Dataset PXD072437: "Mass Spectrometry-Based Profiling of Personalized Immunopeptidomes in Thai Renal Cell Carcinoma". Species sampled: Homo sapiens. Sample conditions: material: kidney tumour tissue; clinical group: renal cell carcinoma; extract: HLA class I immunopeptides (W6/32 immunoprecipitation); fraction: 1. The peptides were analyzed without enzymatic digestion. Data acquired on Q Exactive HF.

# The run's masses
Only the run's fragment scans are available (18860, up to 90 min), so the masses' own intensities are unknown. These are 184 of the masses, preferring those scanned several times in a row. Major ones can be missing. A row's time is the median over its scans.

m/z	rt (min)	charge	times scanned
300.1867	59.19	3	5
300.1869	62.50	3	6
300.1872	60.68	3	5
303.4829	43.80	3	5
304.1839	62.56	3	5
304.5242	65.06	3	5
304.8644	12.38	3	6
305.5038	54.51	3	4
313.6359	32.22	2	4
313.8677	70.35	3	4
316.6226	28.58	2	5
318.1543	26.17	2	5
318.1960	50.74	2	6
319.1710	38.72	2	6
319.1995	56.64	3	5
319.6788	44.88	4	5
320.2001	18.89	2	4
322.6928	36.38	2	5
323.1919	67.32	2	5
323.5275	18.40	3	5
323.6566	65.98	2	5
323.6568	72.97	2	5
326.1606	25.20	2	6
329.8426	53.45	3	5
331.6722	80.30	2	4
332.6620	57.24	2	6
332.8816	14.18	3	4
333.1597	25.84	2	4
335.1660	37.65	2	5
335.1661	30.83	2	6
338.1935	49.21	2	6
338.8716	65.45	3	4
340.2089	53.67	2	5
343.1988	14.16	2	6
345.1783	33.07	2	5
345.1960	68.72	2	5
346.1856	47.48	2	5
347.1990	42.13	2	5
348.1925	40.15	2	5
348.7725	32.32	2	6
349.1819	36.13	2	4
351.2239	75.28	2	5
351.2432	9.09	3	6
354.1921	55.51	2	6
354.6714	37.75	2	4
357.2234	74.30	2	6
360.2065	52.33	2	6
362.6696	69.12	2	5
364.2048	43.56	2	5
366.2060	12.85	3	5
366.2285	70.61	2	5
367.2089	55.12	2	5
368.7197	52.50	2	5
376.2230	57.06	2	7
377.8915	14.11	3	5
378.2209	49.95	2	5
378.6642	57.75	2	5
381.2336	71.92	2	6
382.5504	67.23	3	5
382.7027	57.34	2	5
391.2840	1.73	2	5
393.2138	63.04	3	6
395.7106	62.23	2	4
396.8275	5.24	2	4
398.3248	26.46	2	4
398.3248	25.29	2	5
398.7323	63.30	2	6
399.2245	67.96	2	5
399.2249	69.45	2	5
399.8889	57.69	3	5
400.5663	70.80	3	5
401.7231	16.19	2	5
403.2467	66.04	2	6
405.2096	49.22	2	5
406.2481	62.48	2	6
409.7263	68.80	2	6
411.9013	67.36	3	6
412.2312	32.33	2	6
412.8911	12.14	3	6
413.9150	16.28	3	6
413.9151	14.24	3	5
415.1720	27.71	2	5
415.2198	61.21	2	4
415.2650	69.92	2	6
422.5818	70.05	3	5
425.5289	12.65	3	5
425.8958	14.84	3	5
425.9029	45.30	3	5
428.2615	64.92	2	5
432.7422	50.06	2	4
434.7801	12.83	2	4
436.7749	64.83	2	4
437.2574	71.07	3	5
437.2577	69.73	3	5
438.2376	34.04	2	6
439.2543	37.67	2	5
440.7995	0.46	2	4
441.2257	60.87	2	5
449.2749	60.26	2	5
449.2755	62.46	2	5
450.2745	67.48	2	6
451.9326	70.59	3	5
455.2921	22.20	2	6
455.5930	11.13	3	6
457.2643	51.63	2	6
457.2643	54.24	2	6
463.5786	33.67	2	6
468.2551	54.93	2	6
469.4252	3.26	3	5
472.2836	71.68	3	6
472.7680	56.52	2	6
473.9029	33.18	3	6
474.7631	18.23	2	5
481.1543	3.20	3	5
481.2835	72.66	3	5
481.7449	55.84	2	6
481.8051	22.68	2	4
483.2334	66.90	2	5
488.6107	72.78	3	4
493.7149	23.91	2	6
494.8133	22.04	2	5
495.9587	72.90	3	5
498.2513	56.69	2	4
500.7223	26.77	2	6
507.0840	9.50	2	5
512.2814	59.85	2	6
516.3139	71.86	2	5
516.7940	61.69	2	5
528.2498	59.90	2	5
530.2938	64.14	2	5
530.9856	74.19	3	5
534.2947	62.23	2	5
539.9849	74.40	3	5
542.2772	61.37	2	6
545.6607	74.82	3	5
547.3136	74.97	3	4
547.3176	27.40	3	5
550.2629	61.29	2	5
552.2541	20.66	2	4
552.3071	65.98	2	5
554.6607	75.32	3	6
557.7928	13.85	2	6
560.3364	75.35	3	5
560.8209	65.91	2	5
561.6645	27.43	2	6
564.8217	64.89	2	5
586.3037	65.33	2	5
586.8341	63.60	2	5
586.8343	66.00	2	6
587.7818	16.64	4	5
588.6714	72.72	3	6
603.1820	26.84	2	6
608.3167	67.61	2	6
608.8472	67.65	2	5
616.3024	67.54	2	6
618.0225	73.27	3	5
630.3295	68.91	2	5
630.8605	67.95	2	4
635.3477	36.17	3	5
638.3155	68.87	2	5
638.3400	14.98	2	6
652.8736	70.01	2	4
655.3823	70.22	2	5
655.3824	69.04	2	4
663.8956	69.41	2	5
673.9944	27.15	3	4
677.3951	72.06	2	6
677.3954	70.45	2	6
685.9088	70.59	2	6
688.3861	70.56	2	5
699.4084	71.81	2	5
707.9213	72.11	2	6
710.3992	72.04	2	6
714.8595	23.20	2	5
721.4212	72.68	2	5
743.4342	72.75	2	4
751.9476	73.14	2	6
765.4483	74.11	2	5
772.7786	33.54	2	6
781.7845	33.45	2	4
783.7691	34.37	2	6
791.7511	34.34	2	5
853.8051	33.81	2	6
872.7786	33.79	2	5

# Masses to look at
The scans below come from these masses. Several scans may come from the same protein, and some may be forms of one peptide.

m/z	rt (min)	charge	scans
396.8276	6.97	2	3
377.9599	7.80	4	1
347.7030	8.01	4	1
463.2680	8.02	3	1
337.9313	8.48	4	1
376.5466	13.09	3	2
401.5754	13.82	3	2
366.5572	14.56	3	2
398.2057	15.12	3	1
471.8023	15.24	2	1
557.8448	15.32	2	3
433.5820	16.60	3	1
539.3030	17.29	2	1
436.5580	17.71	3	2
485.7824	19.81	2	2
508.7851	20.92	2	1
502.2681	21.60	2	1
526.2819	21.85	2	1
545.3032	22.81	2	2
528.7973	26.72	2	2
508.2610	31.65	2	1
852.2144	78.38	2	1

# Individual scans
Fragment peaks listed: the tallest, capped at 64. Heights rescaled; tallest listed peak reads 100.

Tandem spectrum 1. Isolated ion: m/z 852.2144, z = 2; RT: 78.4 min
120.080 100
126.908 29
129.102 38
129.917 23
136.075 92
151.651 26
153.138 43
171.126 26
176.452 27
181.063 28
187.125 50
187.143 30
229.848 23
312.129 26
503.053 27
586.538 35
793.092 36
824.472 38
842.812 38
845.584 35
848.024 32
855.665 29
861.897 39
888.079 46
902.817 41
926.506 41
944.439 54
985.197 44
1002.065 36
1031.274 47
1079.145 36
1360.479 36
First choice: none found

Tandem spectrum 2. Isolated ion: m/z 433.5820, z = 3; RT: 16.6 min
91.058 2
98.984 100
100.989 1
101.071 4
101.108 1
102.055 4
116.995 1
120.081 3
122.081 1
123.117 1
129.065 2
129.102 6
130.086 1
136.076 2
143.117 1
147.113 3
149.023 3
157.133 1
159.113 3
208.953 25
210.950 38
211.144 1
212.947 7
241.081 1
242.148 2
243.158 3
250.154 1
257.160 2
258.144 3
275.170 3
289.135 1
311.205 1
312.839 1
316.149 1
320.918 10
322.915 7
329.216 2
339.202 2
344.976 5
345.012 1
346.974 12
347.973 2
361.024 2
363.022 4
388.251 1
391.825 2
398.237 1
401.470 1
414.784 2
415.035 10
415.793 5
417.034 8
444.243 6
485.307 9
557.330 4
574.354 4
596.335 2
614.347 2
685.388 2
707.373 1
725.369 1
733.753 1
First choice: KSIDLQEPLQK [strong]
From: Bifunctional UDP-N-acetylglucosamine 2-epimerase/N-acetylmannosamine kinase (GNE, Q9Y223)
Matched peaks:
* 101.071 = immonium Q
* 101.108 = a1
* 102.055 = immonium E
* 129.102 = y1-H2O
* 130.086 = y1-NH3
* 147.113 = y1
* 243.158 = y4++
* 257.160 = y2-H2O
* 258.144 = y2-NH3
* 275.170 = y2
* 311.205 = b3-H2O
* 329.216 = b3
* 388.251 = y3
* 444.243 = b4
* 485.307 = y4
* 557.330 = b5
* 596.335 = y5-H2O
* 614.347 = y5
* 685.388 = b6
* 725.369 = y6-NH3

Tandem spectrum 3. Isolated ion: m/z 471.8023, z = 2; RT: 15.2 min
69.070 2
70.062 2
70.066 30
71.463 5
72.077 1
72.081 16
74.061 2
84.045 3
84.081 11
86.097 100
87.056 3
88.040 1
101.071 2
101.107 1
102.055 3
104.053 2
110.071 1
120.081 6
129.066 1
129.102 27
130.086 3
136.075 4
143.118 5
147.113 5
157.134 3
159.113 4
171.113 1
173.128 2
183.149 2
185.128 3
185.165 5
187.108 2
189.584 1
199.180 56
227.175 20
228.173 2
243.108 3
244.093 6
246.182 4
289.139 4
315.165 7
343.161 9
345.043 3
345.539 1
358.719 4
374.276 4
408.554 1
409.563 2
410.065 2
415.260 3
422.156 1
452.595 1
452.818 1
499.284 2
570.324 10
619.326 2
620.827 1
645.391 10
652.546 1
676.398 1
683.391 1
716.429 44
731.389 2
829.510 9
First choice: ILAGDVKVK [very strong]
From: Interferon regulatory factor 2-binding protein 2 (IRF2BP2, Q7Z5L9) (or a close relative)
Matched peaks:
* 72.081 = immonium V
* 84.081 = immonium K-NH3
* 86.097 = immonium L/I
* 88.040 = immonium D
* 101.071 = int(AG-CO)
* 101.107 = immonium K
* 129.066 = int(AG)
* 129.102 = y1-H2O
* 130.086 = y1-NH3
* 147.113 = y1
* 157.134 = int(LA-CO)
* 185.128 = int(LA)
* 199.180 = a2
* 227.175 = b2
* 244.093 = int(AGD)
* 246.182 = y2
* 343.161 = int(AGDV)
* 358.719 = y7++
* 374.276 = y3
* 415.260 = y8++
* 645.391 = y6
* 716.429 = y7
* 829.510 = y8

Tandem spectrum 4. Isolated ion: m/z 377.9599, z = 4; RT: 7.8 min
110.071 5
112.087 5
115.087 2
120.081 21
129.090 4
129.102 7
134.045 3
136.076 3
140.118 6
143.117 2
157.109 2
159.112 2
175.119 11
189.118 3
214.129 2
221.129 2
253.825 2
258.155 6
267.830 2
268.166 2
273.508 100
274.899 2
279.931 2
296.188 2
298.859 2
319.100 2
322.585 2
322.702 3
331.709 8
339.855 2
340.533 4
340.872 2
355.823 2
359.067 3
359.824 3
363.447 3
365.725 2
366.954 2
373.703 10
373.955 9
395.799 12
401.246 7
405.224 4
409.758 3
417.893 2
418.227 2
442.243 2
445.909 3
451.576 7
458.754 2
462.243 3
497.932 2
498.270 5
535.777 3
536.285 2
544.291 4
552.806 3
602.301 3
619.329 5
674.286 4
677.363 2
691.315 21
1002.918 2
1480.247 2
First choice: RTFGNDARFIRR [very strong]
From: Histone-lysine N-methyltransferase SETD5 (SETD5, Q9C0A6)
Matched peaks:
* 112.087 = immonium R-NH3
* 120.081 = immonium F
* 157.109 = y1-H2O
* 175.119 = y1
* 258.155 = b2
* 273.508 = y6+++
* 296.188 = y4++
* 365.725 = y5-NH3++
* 373.703 = prec-NH3++++
* 373.955 = prec-NH3++++ iso1
* 401.246 = y6-NH3++
* 405.224 = b3
* 409.758 = y6++
* 417.893 = y10+++
* 418.227 = y10+++ iso1
* 451.576 = y11+++
* 458.754 = y7-NH3++
* 462.243 = b4
* 544.291 = y9-NH3++
* 552.806 = y9++
* 674.286 = b6-NH3
* 691.315 = b6

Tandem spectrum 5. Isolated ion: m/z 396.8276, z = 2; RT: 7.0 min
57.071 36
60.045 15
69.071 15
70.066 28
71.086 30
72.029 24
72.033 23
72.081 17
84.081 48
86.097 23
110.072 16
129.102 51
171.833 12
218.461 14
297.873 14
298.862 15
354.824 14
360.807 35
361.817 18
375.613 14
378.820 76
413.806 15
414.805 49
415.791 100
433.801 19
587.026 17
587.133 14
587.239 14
First choice: no peptide assigned

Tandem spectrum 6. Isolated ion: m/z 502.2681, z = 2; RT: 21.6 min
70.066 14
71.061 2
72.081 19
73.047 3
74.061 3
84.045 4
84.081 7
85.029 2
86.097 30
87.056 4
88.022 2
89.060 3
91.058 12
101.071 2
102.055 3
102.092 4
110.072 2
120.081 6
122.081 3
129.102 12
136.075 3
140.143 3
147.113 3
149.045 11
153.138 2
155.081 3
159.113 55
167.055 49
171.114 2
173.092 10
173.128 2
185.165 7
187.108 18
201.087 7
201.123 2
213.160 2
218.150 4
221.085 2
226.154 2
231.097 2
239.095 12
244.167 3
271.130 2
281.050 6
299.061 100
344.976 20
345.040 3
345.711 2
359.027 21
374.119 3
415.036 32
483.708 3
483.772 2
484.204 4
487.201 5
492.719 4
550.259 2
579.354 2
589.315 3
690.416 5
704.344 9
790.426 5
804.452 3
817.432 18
First choice: SVLDEEIAK [very strong]
From: Microtubule-actin cross-linking factor 1, isoforms 1/2/3/4/5 (MACF1, Q9UPN3)
Matched peaks:
* 72.081 = immonium V
* 84.045 = immonium E-H2O
* 84.081 = immonium K-NH3
* 86.097 = immonium L/I
* 102.055 = immonium E
* 129.102 = y1-H2O
* 147.113 = y1
* 159.113 = a2
* 187.108 = b2
* 201.123 = y2-NH3
* 218.150 = y2
* 374.119 = int(DEE)
* 487.201 = int(LDEE)
* 589.315 = y5
* 704.344 = y6
* 817.432 = y7

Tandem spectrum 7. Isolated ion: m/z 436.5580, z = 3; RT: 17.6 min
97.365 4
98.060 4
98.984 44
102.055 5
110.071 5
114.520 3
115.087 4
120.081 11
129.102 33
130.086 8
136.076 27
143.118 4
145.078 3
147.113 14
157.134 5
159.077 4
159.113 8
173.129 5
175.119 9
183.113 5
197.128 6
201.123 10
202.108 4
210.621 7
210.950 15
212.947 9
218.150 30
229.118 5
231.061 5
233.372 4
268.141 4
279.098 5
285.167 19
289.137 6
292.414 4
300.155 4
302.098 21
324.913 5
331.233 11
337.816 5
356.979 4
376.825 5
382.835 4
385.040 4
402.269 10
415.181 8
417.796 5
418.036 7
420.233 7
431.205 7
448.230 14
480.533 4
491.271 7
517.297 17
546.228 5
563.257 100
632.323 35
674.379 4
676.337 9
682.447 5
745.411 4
First choice: RQYDIDDAIAK [very strong]
From: Plectin (PLEC, Q15149)
Matched peaks:
* 129.102 = y1-H2O
* 130.086 = y1-NH3
* 136.076 = immonium Y
* 147.113 = y1
* 201.123 = y2-NH3
* 218.150 = y2
* 229.118 = int(DI)
* 231.061 = int(DD)
* 268.141 = b2-NH3
* 279.098 = int(YD)
* 285.167 = b2
* 300.155 = int(DAI)
* 302.098 = int(DDA)
* 331.233 = y3
* 402.269 = y4
* 415.181 = int(IDDA)
* 420.233 = a3
* 431.205 = b3-NH3
* 448.230 = b3
* 517.297 = y5
* 546.228 = b4-NH3
* 563.257 = b4
* 632.323 = y6
* 676.337 = b5
* 745.411 = y7

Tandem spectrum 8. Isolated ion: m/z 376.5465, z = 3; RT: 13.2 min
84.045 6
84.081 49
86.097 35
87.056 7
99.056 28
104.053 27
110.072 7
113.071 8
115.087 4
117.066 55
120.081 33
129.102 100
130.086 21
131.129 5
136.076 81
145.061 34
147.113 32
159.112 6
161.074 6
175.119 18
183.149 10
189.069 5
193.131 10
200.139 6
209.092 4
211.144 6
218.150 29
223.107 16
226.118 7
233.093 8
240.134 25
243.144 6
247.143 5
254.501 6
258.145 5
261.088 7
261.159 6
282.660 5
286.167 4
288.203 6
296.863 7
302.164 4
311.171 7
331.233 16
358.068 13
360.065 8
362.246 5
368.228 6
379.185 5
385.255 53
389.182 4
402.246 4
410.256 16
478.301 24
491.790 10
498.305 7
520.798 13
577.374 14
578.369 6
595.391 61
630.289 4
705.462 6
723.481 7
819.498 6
First choice: SGMEKPLPLR [very strong]
From: Stimulator of interferon genes protein (STING1, Q86WV6)
Matched peaks:
* 84.045 = immonium E-H2O
* 84.081 = immonium K-NH3
* 86.097 = immonium L/I
* 104.053 = immonium M
* 117.066 = a2
* 145.061 = b2
* 175.119 = y1
* 193.131 = y3++
* 288.203 = y2
* 362.246 = y6++
* 368.228 = y3-NH3
* 385.255 = y3
* 389.182 = int(MEK)
* 520.798 = y9++
* 578.369 = y5-NH3
* 595.391 = y5
* 630.289 = b6
* 723.481 = y6

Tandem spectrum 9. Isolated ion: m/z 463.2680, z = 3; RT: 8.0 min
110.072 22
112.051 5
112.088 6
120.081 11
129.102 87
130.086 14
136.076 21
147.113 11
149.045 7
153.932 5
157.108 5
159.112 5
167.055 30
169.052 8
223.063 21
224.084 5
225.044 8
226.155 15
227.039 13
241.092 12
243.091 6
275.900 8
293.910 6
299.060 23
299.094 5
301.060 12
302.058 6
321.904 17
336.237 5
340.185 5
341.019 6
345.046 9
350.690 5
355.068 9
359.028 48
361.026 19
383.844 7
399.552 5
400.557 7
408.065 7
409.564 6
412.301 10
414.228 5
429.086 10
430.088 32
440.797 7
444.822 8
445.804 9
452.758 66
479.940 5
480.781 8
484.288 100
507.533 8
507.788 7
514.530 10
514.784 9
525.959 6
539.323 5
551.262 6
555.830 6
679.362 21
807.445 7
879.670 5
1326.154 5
First choice: RVIDPKKAMAMK [very strong]
From: Heterogeneous nuclear ribonucleoprotein A/B (HNRNPAB, Q99729)
Matched peaks:
* 112.088 = immonium R-NH3
* 120.081 = b2-NH3++
* 129.102 = y1-H2O
* 130.086 = y1-NH3
* 147.113 = y1
* 340.185 = y6++
* 452.758 = y8++
* 484.288 = b4
* 551.262 = y5
* 555.830 = b10++
* 679.362 = y6

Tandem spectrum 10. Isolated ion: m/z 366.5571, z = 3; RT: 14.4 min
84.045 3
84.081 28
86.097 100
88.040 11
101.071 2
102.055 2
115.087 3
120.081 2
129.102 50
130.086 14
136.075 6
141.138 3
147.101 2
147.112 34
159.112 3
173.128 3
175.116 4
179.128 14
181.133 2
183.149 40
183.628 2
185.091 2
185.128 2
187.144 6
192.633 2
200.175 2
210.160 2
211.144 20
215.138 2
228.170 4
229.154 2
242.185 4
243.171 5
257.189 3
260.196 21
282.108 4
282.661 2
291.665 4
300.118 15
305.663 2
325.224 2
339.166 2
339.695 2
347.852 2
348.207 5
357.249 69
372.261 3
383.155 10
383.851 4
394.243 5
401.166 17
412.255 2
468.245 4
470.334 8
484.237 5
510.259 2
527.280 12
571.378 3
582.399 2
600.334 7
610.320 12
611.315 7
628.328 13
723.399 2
First choice: KVPSDTLPLK [very strong]
From: Forkhead box protein N3 (FOXN3, O00409)
Matched peaks:
* 84.081 = immonium K-NH3
* 86.097 = immonium L/I
* 88.040 = immonium D
* 129.102 = y1-H2O
* 130.086 = y1-NH3
* 147.112 = y1
* 179.128 = y3++
* 185.091 = int(PS)
* 187.144 = int(TL-CO)
* 200.175 = a2
* 210.160 = b2-H2O
* 211.144 = b2-NH3
* 215.138 = int(TL)
* 228.170 = b2
* 242.185 = y2-H2O
* 243.171 = y2-NH3
* 260.196 = y2
* 282.108 = int(PSD-H2O)
* 300.118 = int(PSD)
* 305.663 = b6-H2O++
* 325.224 = b3
* 357.249 = y3
* 394.243 = b4-H2O
* 401.166 = int(PSDT)
* 412.255 = b4
* 470.334 = y4
* 510.259 = b5-NH3
* 527.280 = b5
* 571.378 = y5
* 600.334 = a6
* 610.320 = b6-H2O
* 628.328 = b6
* 723.399 = b7-H2O

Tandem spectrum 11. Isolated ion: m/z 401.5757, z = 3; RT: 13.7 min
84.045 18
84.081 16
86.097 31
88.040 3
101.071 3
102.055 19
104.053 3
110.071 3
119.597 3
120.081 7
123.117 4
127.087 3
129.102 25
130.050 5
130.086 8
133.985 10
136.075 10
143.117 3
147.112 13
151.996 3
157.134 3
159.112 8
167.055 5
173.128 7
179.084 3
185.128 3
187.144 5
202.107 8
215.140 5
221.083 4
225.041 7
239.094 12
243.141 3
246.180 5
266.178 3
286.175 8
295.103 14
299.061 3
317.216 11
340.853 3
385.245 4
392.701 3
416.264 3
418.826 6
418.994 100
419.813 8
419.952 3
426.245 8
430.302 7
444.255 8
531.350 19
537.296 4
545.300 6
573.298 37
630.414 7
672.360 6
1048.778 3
First choice: RVSTEVTLAVK [very strong]
From: Phosphatidylinositol-3-phosphatase SAC1 (SACM1L, Q9NTJ5)
Matched peaks:
* 84.045 = immonium E-H2O
* 84.081 = immonium K-NH3
* 86.097 = immonium L/I
* 102.055 = immonium E
* 120.081 = b2-NH3++
* 129.102 = y1-H2O
* 130.086 = y1-NH3
* 147.112 = y1
* 159.112 = y3++
* 246.180 = y2
* 266.178 = y5++
* 286.175 = int(TLA)
* 317.216 = y3
* 385.245 = int(VTLA)
* 416.264 = a4
* 426.245 = b4-H2O
* 430.302 = y4
* 444.255 = b4
* 531.350 = y5
* 545.300 = a5
* 573.298 = b5
* 630.414 = y6
* 672.360 = b6

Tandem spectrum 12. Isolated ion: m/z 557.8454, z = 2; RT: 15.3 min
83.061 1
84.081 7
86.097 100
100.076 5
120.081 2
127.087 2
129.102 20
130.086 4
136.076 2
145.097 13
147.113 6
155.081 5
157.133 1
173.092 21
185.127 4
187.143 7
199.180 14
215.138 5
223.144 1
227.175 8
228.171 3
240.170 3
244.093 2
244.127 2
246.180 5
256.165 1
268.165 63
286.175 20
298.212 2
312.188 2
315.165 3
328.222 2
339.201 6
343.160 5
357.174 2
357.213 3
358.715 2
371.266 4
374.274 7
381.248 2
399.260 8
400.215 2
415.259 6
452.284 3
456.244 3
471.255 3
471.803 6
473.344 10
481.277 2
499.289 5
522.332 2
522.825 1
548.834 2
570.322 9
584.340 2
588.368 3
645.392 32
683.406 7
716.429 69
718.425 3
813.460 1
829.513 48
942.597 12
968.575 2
Against scan 3, the neutral mass is about 172.09 Da heavier. Shared peaks include scan 3's y1, y2, y3, y6, y7, y7++, y8 and y8++. Moved by the same mass: scan 3's b2 to 399.260 (b4 here).
First choice: ATILAGDVKVK [very strong]
From: Interferon regulatory factor 2-binding protein 2 (IRF2BP2, Q7Z5L9) (or a close relative)
Matched peaks:
* 84.081 = immonium K-NH3
* 86.097 = immonium L/I
* 129.102 = y1-H2O
* 130.086 = y1-NH3
* 145.097 = a2
* 147.113 = y1
* 155.081 = b2-H2O
* 157.133 = int(LA-CO)
* 173.092 = b2
* 185.127 = int(LA)
* 187.143 = int(TI-CO)
* 199.180 = int(IL-CO)
* 215.138 = int(TI)
* 227.175 = int(IL)
* 228.171 = y2-H2O
* 244.093 = int(AGD)
* 246.180 = y2
* 268.165 = b3-H2O
* 286.175 = b3
* 298.212 = int(ILA)
* 328.222 = int(TIL)
* 343.160 = int(AGDV)
* 357.174 = int(LAGD)
* 358.715 = y7++
* 371.266 = a4
* 374.274 = y3
* 381.248 = b4-H2O
* 399.260 = b4
* 400.215 = int(GDVK)
* 415.259 = y8++
* 452.284 = b5-H2O
* 471.803 = y9++
* 473.344 = y4
* 548.834 = prec-H2O++
* 588.368 = y5
* 645.392 = y6
* 716.429 = y7
* 829.513 = y8
* 942.597 = y9
* 968.575 = b10

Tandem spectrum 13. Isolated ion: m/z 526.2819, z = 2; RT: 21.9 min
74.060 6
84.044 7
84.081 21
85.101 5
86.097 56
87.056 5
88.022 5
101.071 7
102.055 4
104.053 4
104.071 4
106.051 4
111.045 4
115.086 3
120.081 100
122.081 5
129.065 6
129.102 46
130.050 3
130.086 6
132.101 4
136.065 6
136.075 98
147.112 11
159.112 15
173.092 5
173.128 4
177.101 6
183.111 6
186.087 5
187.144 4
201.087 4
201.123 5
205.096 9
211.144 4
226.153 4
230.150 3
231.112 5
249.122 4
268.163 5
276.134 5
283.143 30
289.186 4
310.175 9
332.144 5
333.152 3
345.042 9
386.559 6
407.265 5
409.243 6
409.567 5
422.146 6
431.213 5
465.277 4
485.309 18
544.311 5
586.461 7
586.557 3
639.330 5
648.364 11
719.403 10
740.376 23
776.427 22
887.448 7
First choice: AGFGAYPVAAK [very strong]
From: Membrane-bound acylglycerophosphatidylinositol O-acyltransferase MBOAT7 (MBOAT7, Q96N66)
Matched peaks:
* 84.081 = immonium K-NH3
* 101.071 = a2
* 120.081 = immonium F
* 129.065 = b2
* 129.102 = y1-H2O
* 130.086 = y1-NH3
* 136.075 = immonium Y
* 147.112 = y1
* 177.101 = int(GF-CO)
* 201.123 = y2-NH3
* 205.096 = int(GF)
* 268.163 = int(PVA)
* 276.134 = b3
* 289.186 = y3
* 333.152 = b4
* 485.309 = y5
* 648.364 = y6
* 719.403 = y7
* 776.427 = y8

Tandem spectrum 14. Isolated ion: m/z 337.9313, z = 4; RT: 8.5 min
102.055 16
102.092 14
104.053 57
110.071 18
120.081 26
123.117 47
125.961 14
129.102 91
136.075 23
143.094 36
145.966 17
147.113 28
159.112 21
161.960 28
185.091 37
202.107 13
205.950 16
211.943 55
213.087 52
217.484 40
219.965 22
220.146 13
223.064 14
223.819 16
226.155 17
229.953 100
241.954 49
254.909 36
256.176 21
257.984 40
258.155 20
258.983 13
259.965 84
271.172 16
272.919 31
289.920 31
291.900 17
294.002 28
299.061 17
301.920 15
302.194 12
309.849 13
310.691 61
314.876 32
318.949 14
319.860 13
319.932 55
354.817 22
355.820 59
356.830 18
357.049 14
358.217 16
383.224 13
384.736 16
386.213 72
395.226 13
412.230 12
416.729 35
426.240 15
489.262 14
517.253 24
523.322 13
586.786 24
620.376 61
First choice: RTQMPDPKTFK [very strong]
From: Zinc finger protein 706 (ZNF706, Q9Y5V0)
Matched peaks:
* 104.053 = immonium M
* 120.081 = immonium F
* 129.102 = y1-H2O
* 147.113 = y1
* 258.155 = b2
* 310.691 = y5++
* 358.217 = a3
* 386.213 = b3
* 395.226 = y3
* 416.729 = y7++
* 489.262 = a4
* 517.253 = b4
* 523.322 = y4
* 620.376 = y5

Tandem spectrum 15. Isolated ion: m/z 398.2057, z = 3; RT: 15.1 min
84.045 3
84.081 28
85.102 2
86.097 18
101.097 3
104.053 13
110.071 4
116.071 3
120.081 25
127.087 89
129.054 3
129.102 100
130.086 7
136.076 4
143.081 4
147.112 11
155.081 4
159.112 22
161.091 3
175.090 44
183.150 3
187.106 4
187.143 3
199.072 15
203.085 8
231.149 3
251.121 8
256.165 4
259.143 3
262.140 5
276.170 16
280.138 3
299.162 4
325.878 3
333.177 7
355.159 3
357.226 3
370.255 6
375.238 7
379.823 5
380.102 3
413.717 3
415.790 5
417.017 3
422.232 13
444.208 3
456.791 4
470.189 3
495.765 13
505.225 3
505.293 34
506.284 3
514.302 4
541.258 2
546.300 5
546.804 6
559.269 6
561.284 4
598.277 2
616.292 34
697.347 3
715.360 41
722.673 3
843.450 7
First choice: AMFKVGPEADK [very strong]
From: Fibrinogen gamma chain (FGG, P02679)
Matched peaks:
* 84.045 = immonium E-H2O
* 84.081 = immonium K-NH3
* 104.053 = immonium M
* 120.081 = immonium F
* 129.102 = y1-H2O
* 130.086 = y1-NH3
* 147.112 = y1
* 175.090 = a2
* 203.085 = b2
* 262.140 = y2
* 280.138 = y5++
* 333.177 = y3
* 355.159 = int(GPEA)
* 375.238 = int(FKV)
* 413.717 = y8-NH3++
* 422.232 = y8++
* 444.208 = y4-H2O
* 495.765 = y9++
* 541.258 = y5-H2O
* 559.269 = y5
* 561.284 = y10++
* 598.277 = y6-H2O
* 616.292 = y6
* 697.347 = y7-H2O
* 715.360 = y7
* 843.450 = y8

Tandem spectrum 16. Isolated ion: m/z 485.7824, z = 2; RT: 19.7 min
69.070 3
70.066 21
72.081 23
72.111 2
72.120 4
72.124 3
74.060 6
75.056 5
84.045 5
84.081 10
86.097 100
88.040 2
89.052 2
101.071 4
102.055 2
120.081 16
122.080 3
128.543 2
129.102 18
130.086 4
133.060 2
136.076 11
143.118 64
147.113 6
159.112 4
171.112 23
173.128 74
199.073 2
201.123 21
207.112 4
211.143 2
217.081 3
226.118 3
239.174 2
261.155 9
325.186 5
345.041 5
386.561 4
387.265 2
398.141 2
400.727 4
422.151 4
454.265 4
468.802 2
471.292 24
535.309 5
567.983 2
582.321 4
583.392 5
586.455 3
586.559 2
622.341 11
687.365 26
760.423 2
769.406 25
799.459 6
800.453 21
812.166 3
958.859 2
First choice: GIISEPLNK [strong]
From: CXXC-type zinc finger protein 5 (CXXC5, Q7LFL8)
Matched peaks:
* 70.066 = immonium P
* 84.045 = immonium E-H2O
* 84.081 = immonium K-NH3
* 86.097 = immonium L/I
* 102.055 = immonium E
* 129.102 = y1-H2O
* 130.086 = y1-NH3
* 143.118 = a2
* 147.113 = y1
* 171.112 = b2
* 173.128 = int(IS-CO)
* 201.123 = int(IS)
* 211.143 = int(PL)
* 217.081 = int(SE)
* 261.155 = y2
* 325.186 = int(PLN)
* 400.727 = y7++
* 454.265 = y4-NH3
* 471.292 = y4
* 582.321 = y5-H2O
* 687.365 = y6
* 800.453 = y7

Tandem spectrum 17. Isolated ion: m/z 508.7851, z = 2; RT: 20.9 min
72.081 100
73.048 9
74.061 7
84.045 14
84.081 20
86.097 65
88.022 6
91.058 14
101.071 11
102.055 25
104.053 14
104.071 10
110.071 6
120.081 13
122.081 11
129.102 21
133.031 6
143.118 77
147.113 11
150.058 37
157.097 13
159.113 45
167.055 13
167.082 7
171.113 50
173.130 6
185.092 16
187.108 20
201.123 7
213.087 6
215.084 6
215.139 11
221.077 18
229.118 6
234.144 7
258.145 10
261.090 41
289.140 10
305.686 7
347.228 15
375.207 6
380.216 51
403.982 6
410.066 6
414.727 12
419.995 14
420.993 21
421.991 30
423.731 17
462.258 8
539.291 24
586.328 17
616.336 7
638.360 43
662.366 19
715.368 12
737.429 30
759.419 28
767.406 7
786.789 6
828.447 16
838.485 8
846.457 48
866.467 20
First choice: AVSPSLDLSK [very strong]
From: Filamin-A (FLNA, P21333)
Matched peaks:
* 72.081 = immonium V
* 84.081 = immonium K-NH3
* 86.097 = immonium L/I
* 129.102 = y1-H2O
* 143.118 = a2
* 147.113 = y1
* 157.097 = int(SP-CO)
* 159.113 = int(VS-CO)
* 167.082 = int(SP-H2O)
* 171.113 = b2
* 173.130 = int(SL-CO)
* 185.092 = int(SP)
* 187.108 = int(VS)
* 201.123 = int(SL)
* 229.118 = int(LD)
* 234.144 = y2
* 258.145 = b3
* 347.228 = y3
* 380.216 = y7++
* 414.727 = y8-H2O++
* 423.731 = y8++
* 462.258 = y4
* 662.366 = y6
* 759.419 = y7
* 828.447 = y8-H2O
* 846.457 = y8

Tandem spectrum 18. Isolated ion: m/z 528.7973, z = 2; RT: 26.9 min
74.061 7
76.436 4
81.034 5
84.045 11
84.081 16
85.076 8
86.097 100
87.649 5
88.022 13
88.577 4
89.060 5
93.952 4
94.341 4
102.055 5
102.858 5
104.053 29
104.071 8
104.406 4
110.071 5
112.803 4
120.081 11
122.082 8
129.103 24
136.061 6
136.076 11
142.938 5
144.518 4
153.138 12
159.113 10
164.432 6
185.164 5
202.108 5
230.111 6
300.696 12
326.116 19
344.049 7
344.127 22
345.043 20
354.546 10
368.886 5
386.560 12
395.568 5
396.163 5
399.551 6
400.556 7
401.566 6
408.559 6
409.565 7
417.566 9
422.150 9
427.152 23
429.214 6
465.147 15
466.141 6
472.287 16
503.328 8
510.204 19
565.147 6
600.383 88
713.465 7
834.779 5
First choice: [Gln->pyro-Glu]-QTMLPSIRK [strong]
From: E3 ubiquitin-protein ligase HECTD1 (HECTD1, Q9ULT8)
Matched peaks:
* 74.061 = immonium T
* 84.045 = a1
* 84.081 = immonium K-NH3
* 86.097 = immonium L/I
* 104.053 = immonium M
* 129.103 = y1-H2O
* 300.696 = y5++
* 326.116 = b3-H2O
* 344.127 = b3
* 429.214 = int(MLPS)
* 503.328 = y4
* 600.383 = y5
* 713.465 = y6

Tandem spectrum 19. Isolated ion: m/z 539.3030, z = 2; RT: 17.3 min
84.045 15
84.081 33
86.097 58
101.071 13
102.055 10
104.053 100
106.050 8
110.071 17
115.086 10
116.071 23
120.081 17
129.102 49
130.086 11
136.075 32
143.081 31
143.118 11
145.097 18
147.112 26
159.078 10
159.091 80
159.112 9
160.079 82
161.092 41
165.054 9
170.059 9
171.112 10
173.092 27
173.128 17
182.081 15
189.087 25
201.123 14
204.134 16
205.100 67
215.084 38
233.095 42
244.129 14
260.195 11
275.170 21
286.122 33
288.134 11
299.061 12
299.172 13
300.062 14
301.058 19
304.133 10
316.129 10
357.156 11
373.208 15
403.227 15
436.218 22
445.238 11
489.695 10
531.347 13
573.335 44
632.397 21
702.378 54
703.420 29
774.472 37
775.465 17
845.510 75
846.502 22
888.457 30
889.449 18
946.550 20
First choice: MTAAATATVLK [very strong]
From: Pleckstrin homology-like domain family A member 3 (PHLDA3, Q9Y5J5)
Matched peaks:
* 84.081 = immonium K-NH3
* 86.097 = immonium L/I
* 104.053 = immonium M
* 129.102 = y1-H2O
* 130.086 = y1-NH3
* 147.112 = y1
* 205.100 = a2
* 215.084 = b2-H2O
* 233.095 = b2
* 244.129 = int(TAA)
* 260.195 = y2
* 286.122 = b3-H2O
* 304.133 = b3
* 357.156 = b4-H2O
* 373.208 = int(TATV)
* 531.347 = y5
* 632.397 = y6
* 774.472 = y8
* 845.510 = y9
* 946.550 = y10

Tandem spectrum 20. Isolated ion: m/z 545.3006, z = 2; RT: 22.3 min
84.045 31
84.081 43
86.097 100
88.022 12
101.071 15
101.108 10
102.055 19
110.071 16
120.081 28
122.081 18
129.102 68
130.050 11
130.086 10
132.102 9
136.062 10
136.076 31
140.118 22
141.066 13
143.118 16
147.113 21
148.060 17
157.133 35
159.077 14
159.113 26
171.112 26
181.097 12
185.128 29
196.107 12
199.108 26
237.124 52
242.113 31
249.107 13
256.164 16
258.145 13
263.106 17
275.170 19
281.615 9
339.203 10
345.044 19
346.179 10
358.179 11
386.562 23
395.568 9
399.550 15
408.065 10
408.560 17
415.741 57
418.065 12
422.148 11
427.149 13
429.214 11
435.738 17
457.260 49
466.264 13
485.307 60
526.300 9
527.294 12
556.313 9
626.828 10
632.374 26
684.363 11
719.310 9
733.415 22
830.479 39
First choice: GTTPTFPIQK [very strong]
From: Probable ATP-dependent RNA helicase DHX40 (DHX40, Q8IX18)
Matched peaks:
* 84.045 = immonium Q-NH3
* 84.081 = immonium K-NH3
* 86.097 = immonium L/I
* 101.071 = immonium Q
* 101.108 = immonium K
* 120.081 = immonium F
* 129.102 = y1-H2O
* 130.086 = y1-NH3
* 141.066 = b2-H2O
* 147.113 = y1
* 159.077 = b2
* 242.113 = b3-H2O
* 258.145 = y2-NH3
* 275.170 = y2
* 339.203 = int(PIQ)
* 415.741 = y7++
* 457.260 = y8-H2O++
* 466.264 = y8++
* 485.307 = y4
* 556.313 = int(PTFPI)
* 632.374 = y5
* 733.415 = y6
* 830.479 = y7

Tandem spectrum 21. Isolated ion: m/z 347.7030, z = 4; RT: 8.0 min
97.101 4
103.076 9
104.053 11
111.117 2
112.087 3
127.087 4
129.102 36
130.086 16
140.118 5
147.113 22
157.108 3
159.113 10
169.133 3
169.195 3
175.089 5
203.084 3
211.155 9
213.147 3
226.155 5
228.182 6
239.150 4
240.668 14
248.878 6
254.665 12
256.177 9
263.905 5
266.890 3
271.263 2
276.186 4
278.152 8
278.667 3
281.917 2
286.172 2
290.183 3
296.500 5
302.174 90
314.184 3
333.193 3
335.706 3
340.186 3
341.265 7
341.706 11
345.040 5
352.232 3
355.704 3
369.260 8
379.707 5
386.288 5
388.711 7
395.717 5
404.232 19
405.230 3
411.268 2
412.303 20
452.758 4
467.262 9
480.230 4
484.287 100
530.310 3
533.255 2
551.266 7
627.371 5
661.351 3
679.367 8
The same neutral mass as scan 9, in a different charge state and at about the same time. Shared peaks include scan 9's b4, y1, y5, y6, y6++ and y8++.
First choice: RVIDPKKAMAMK [very strong]
From: Heterogeneous nuclear ribonucleoprotein A/B (HNRNPAB, Q99729)
Matched peaks:
* 104.053 = immonium M
* 112.087 = immonium R-NH3
* 129.102 = y1-H2O
* 130.086 = y1-NH3
* 147.113 = y1
* 175.089 = int(AM-CO)
* 203.084 = int(AM)
* 226.155 = int(PK)
* 228.182 = a2
* 239.150 = b2-NH3
* 256.177 = b2
* 278.152 = y2
* 302.174 = y8+++
* 340.186 = y6++
* 341.265 = a3
* 352.232 = b3-NH3
* 369.260 = b3
* 395.717 = y7-NH3++
* 404.232 = y7++
* 452.758 = y8++
* 467.262 = b4-NH3
* 480.230 = y4
* 484.287 = b4
* 551.266 = y5
* 679.367 = y6

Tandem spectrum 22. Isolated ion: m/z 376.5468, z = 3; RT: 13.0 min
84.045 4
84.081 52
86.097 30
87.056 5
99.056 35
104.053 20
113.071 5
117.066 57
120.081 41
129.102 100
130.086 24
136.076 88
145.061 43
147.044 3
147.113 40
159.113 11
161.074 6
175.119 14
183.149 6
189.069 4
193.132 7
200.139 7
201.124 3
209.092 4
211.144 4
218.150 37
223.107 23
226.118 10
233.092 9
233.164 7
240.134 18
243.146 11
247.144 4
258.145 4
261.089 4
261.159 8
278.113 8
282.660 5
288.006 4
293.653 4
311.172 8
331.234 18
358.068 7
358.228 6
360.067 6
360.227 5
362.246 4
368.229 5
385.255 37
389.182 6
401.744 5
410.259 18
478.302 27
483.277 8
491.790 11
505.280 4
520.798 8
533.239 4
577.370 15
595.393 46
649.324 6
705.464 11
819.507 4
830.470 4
The same precursor as scan 8 and at about the same time. The peaks in common include scan 8's b2, y1, y3, y3++, y5, y6++ and y9++.
First choice: SGMEKPLPLR [very strong]
From: Stimulator of interferon genes protein (STING1, Q86WV6)
Matched peaks:
* 84.045 = immonium E-H2O
* 84.081 = immonium K-NH3
* 86.097 = immonium L/I
* 104.053 = immonium M
* 117.066 = a2
* 145.061 = b2
* 175.119 = y1
* 193.132 = y3++
* 362.246 = y6++
* 368.229 = y3-NH3
* 385.255 = y3
* 389.182 = int(MEK)
* 520.798 = y9++
* 533.239 = b5
* 595.393 = y5

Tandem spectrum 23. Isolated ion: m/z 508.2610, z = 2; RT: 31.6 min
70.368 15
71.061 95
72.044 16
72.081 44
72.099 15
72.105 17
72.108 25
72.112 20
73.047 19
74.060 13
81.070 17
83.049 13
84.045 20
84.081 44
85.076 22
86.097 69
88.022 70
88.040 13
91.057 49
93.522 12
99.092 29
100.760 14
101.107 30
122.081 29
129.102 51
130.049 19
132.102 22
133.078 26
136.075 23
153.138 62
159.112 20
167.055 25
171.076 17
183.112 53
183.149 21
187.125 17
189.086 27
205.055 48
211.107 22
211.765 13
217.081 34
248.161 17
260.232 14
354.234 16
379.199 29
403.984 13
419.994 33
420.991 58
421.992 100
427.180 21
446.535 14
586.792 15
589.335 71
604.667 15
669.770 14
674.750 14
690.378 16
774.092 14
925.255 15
First choice: [Gln->pyro-Glu]-QVDTPIMTK [very strong]
From: Ewing's tumor-associated antigen 1 (ETAA1, Q9NY74)
Matched peaks:
* 72.081 = immonium V
* 74.060 = immonium T
* 84.045 = a1
* 84.081 = immonium K-NH3
* 86.097 = immonium L/I
* 88.040 = immonium D
* 101.107 = immonium K
* 129.102 = y1-H2O
* 183.112 = a2
* 211.107 = b2
* 248.161 = y2
* 379.199 = y3
* 427.180 = b4
* 589.335 = y5
* 690.378 = y6

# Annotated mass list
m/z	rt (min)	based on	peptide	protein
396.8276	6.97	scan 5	not assigned	-
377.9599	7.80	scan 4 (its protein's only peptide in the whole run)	RTFGNDARFIRR	SETD5 (rests on one peptide)
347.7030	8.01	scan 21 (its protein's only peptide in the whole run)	RVIDPKKAMAMK	HNRNPAB (rests on one peptide)
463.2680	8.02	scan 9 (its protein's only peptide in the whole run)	RVIDPKKAMAMK	HNRNPAB (rests on one peptide)
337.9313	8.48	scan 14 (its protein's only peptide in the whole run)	RTQMPDPKTFK	ZNF706 (rests on one peptide)
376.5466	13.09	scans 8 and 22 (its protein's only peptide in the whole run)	SGMEKPLPLR	STING1 (rests on one peptide)
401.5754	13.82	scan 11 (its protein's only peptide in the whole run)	RVSTEVTLAVK	SACM1L (rests on one peptide)
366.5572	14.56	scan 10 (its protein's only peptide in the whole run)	KVPSDTLPLK	FOXN3 (rests on one peptide)
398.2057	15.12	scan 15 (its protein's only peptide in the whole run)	AMFKVGPEADK	FGG (rests on one peptide)
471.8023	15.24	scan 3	ILAGDVKVK	IRF2BP2 (or a close relative)
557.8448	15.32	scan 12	ATILAGDVKVK	IRF2BP2 (or a close relative)
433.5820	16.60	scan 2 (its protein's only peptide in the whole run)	KSIDLQEPLQK	GNE (rests on one peptide)
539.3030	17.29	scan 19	MTAAATATVLK	PHLDA3
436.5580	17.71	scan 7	RQYDIDDAIAK	PLEC
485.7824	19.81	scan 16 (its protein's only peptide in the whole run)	GIISEPLNK	CXXC5 (rests on one peptide)
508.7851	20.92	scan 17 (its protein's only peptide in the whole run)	AVSPSLDLSK	FLNA (rests on one peptide)
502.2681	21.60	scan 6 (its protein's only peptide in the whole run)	SVLDEEIAK	MACF1 (rests on one peptide)
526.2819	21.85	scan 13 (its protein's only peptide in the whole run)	AGFGAYPVAAK	MBOAT7 (rests on one peptide)
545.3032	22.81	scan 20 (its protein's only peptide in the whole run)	GTTPTFPIQK	DHX40 (rests on one peptide)
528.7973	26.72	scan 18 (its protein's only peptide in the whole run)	[Gln->pyro-Glu]-QTMLPSIRK	HECTD1 (rests on one peptide)
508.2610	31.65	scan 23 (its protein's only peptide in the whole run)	[Gln->pyro-Glu]-QVDTPIMTK	ETAA1 (rests on one peptide)
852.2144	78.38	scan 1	not assigned	-

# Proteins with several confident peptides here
- Scans 3 and 12: 2 peptides of Interferon regulatory factor 2-binding protein 2 (IRF2BP2, Q7Z5L9). These scans cover residues 572-582 of its 587 residues. Each could also come from a close relative.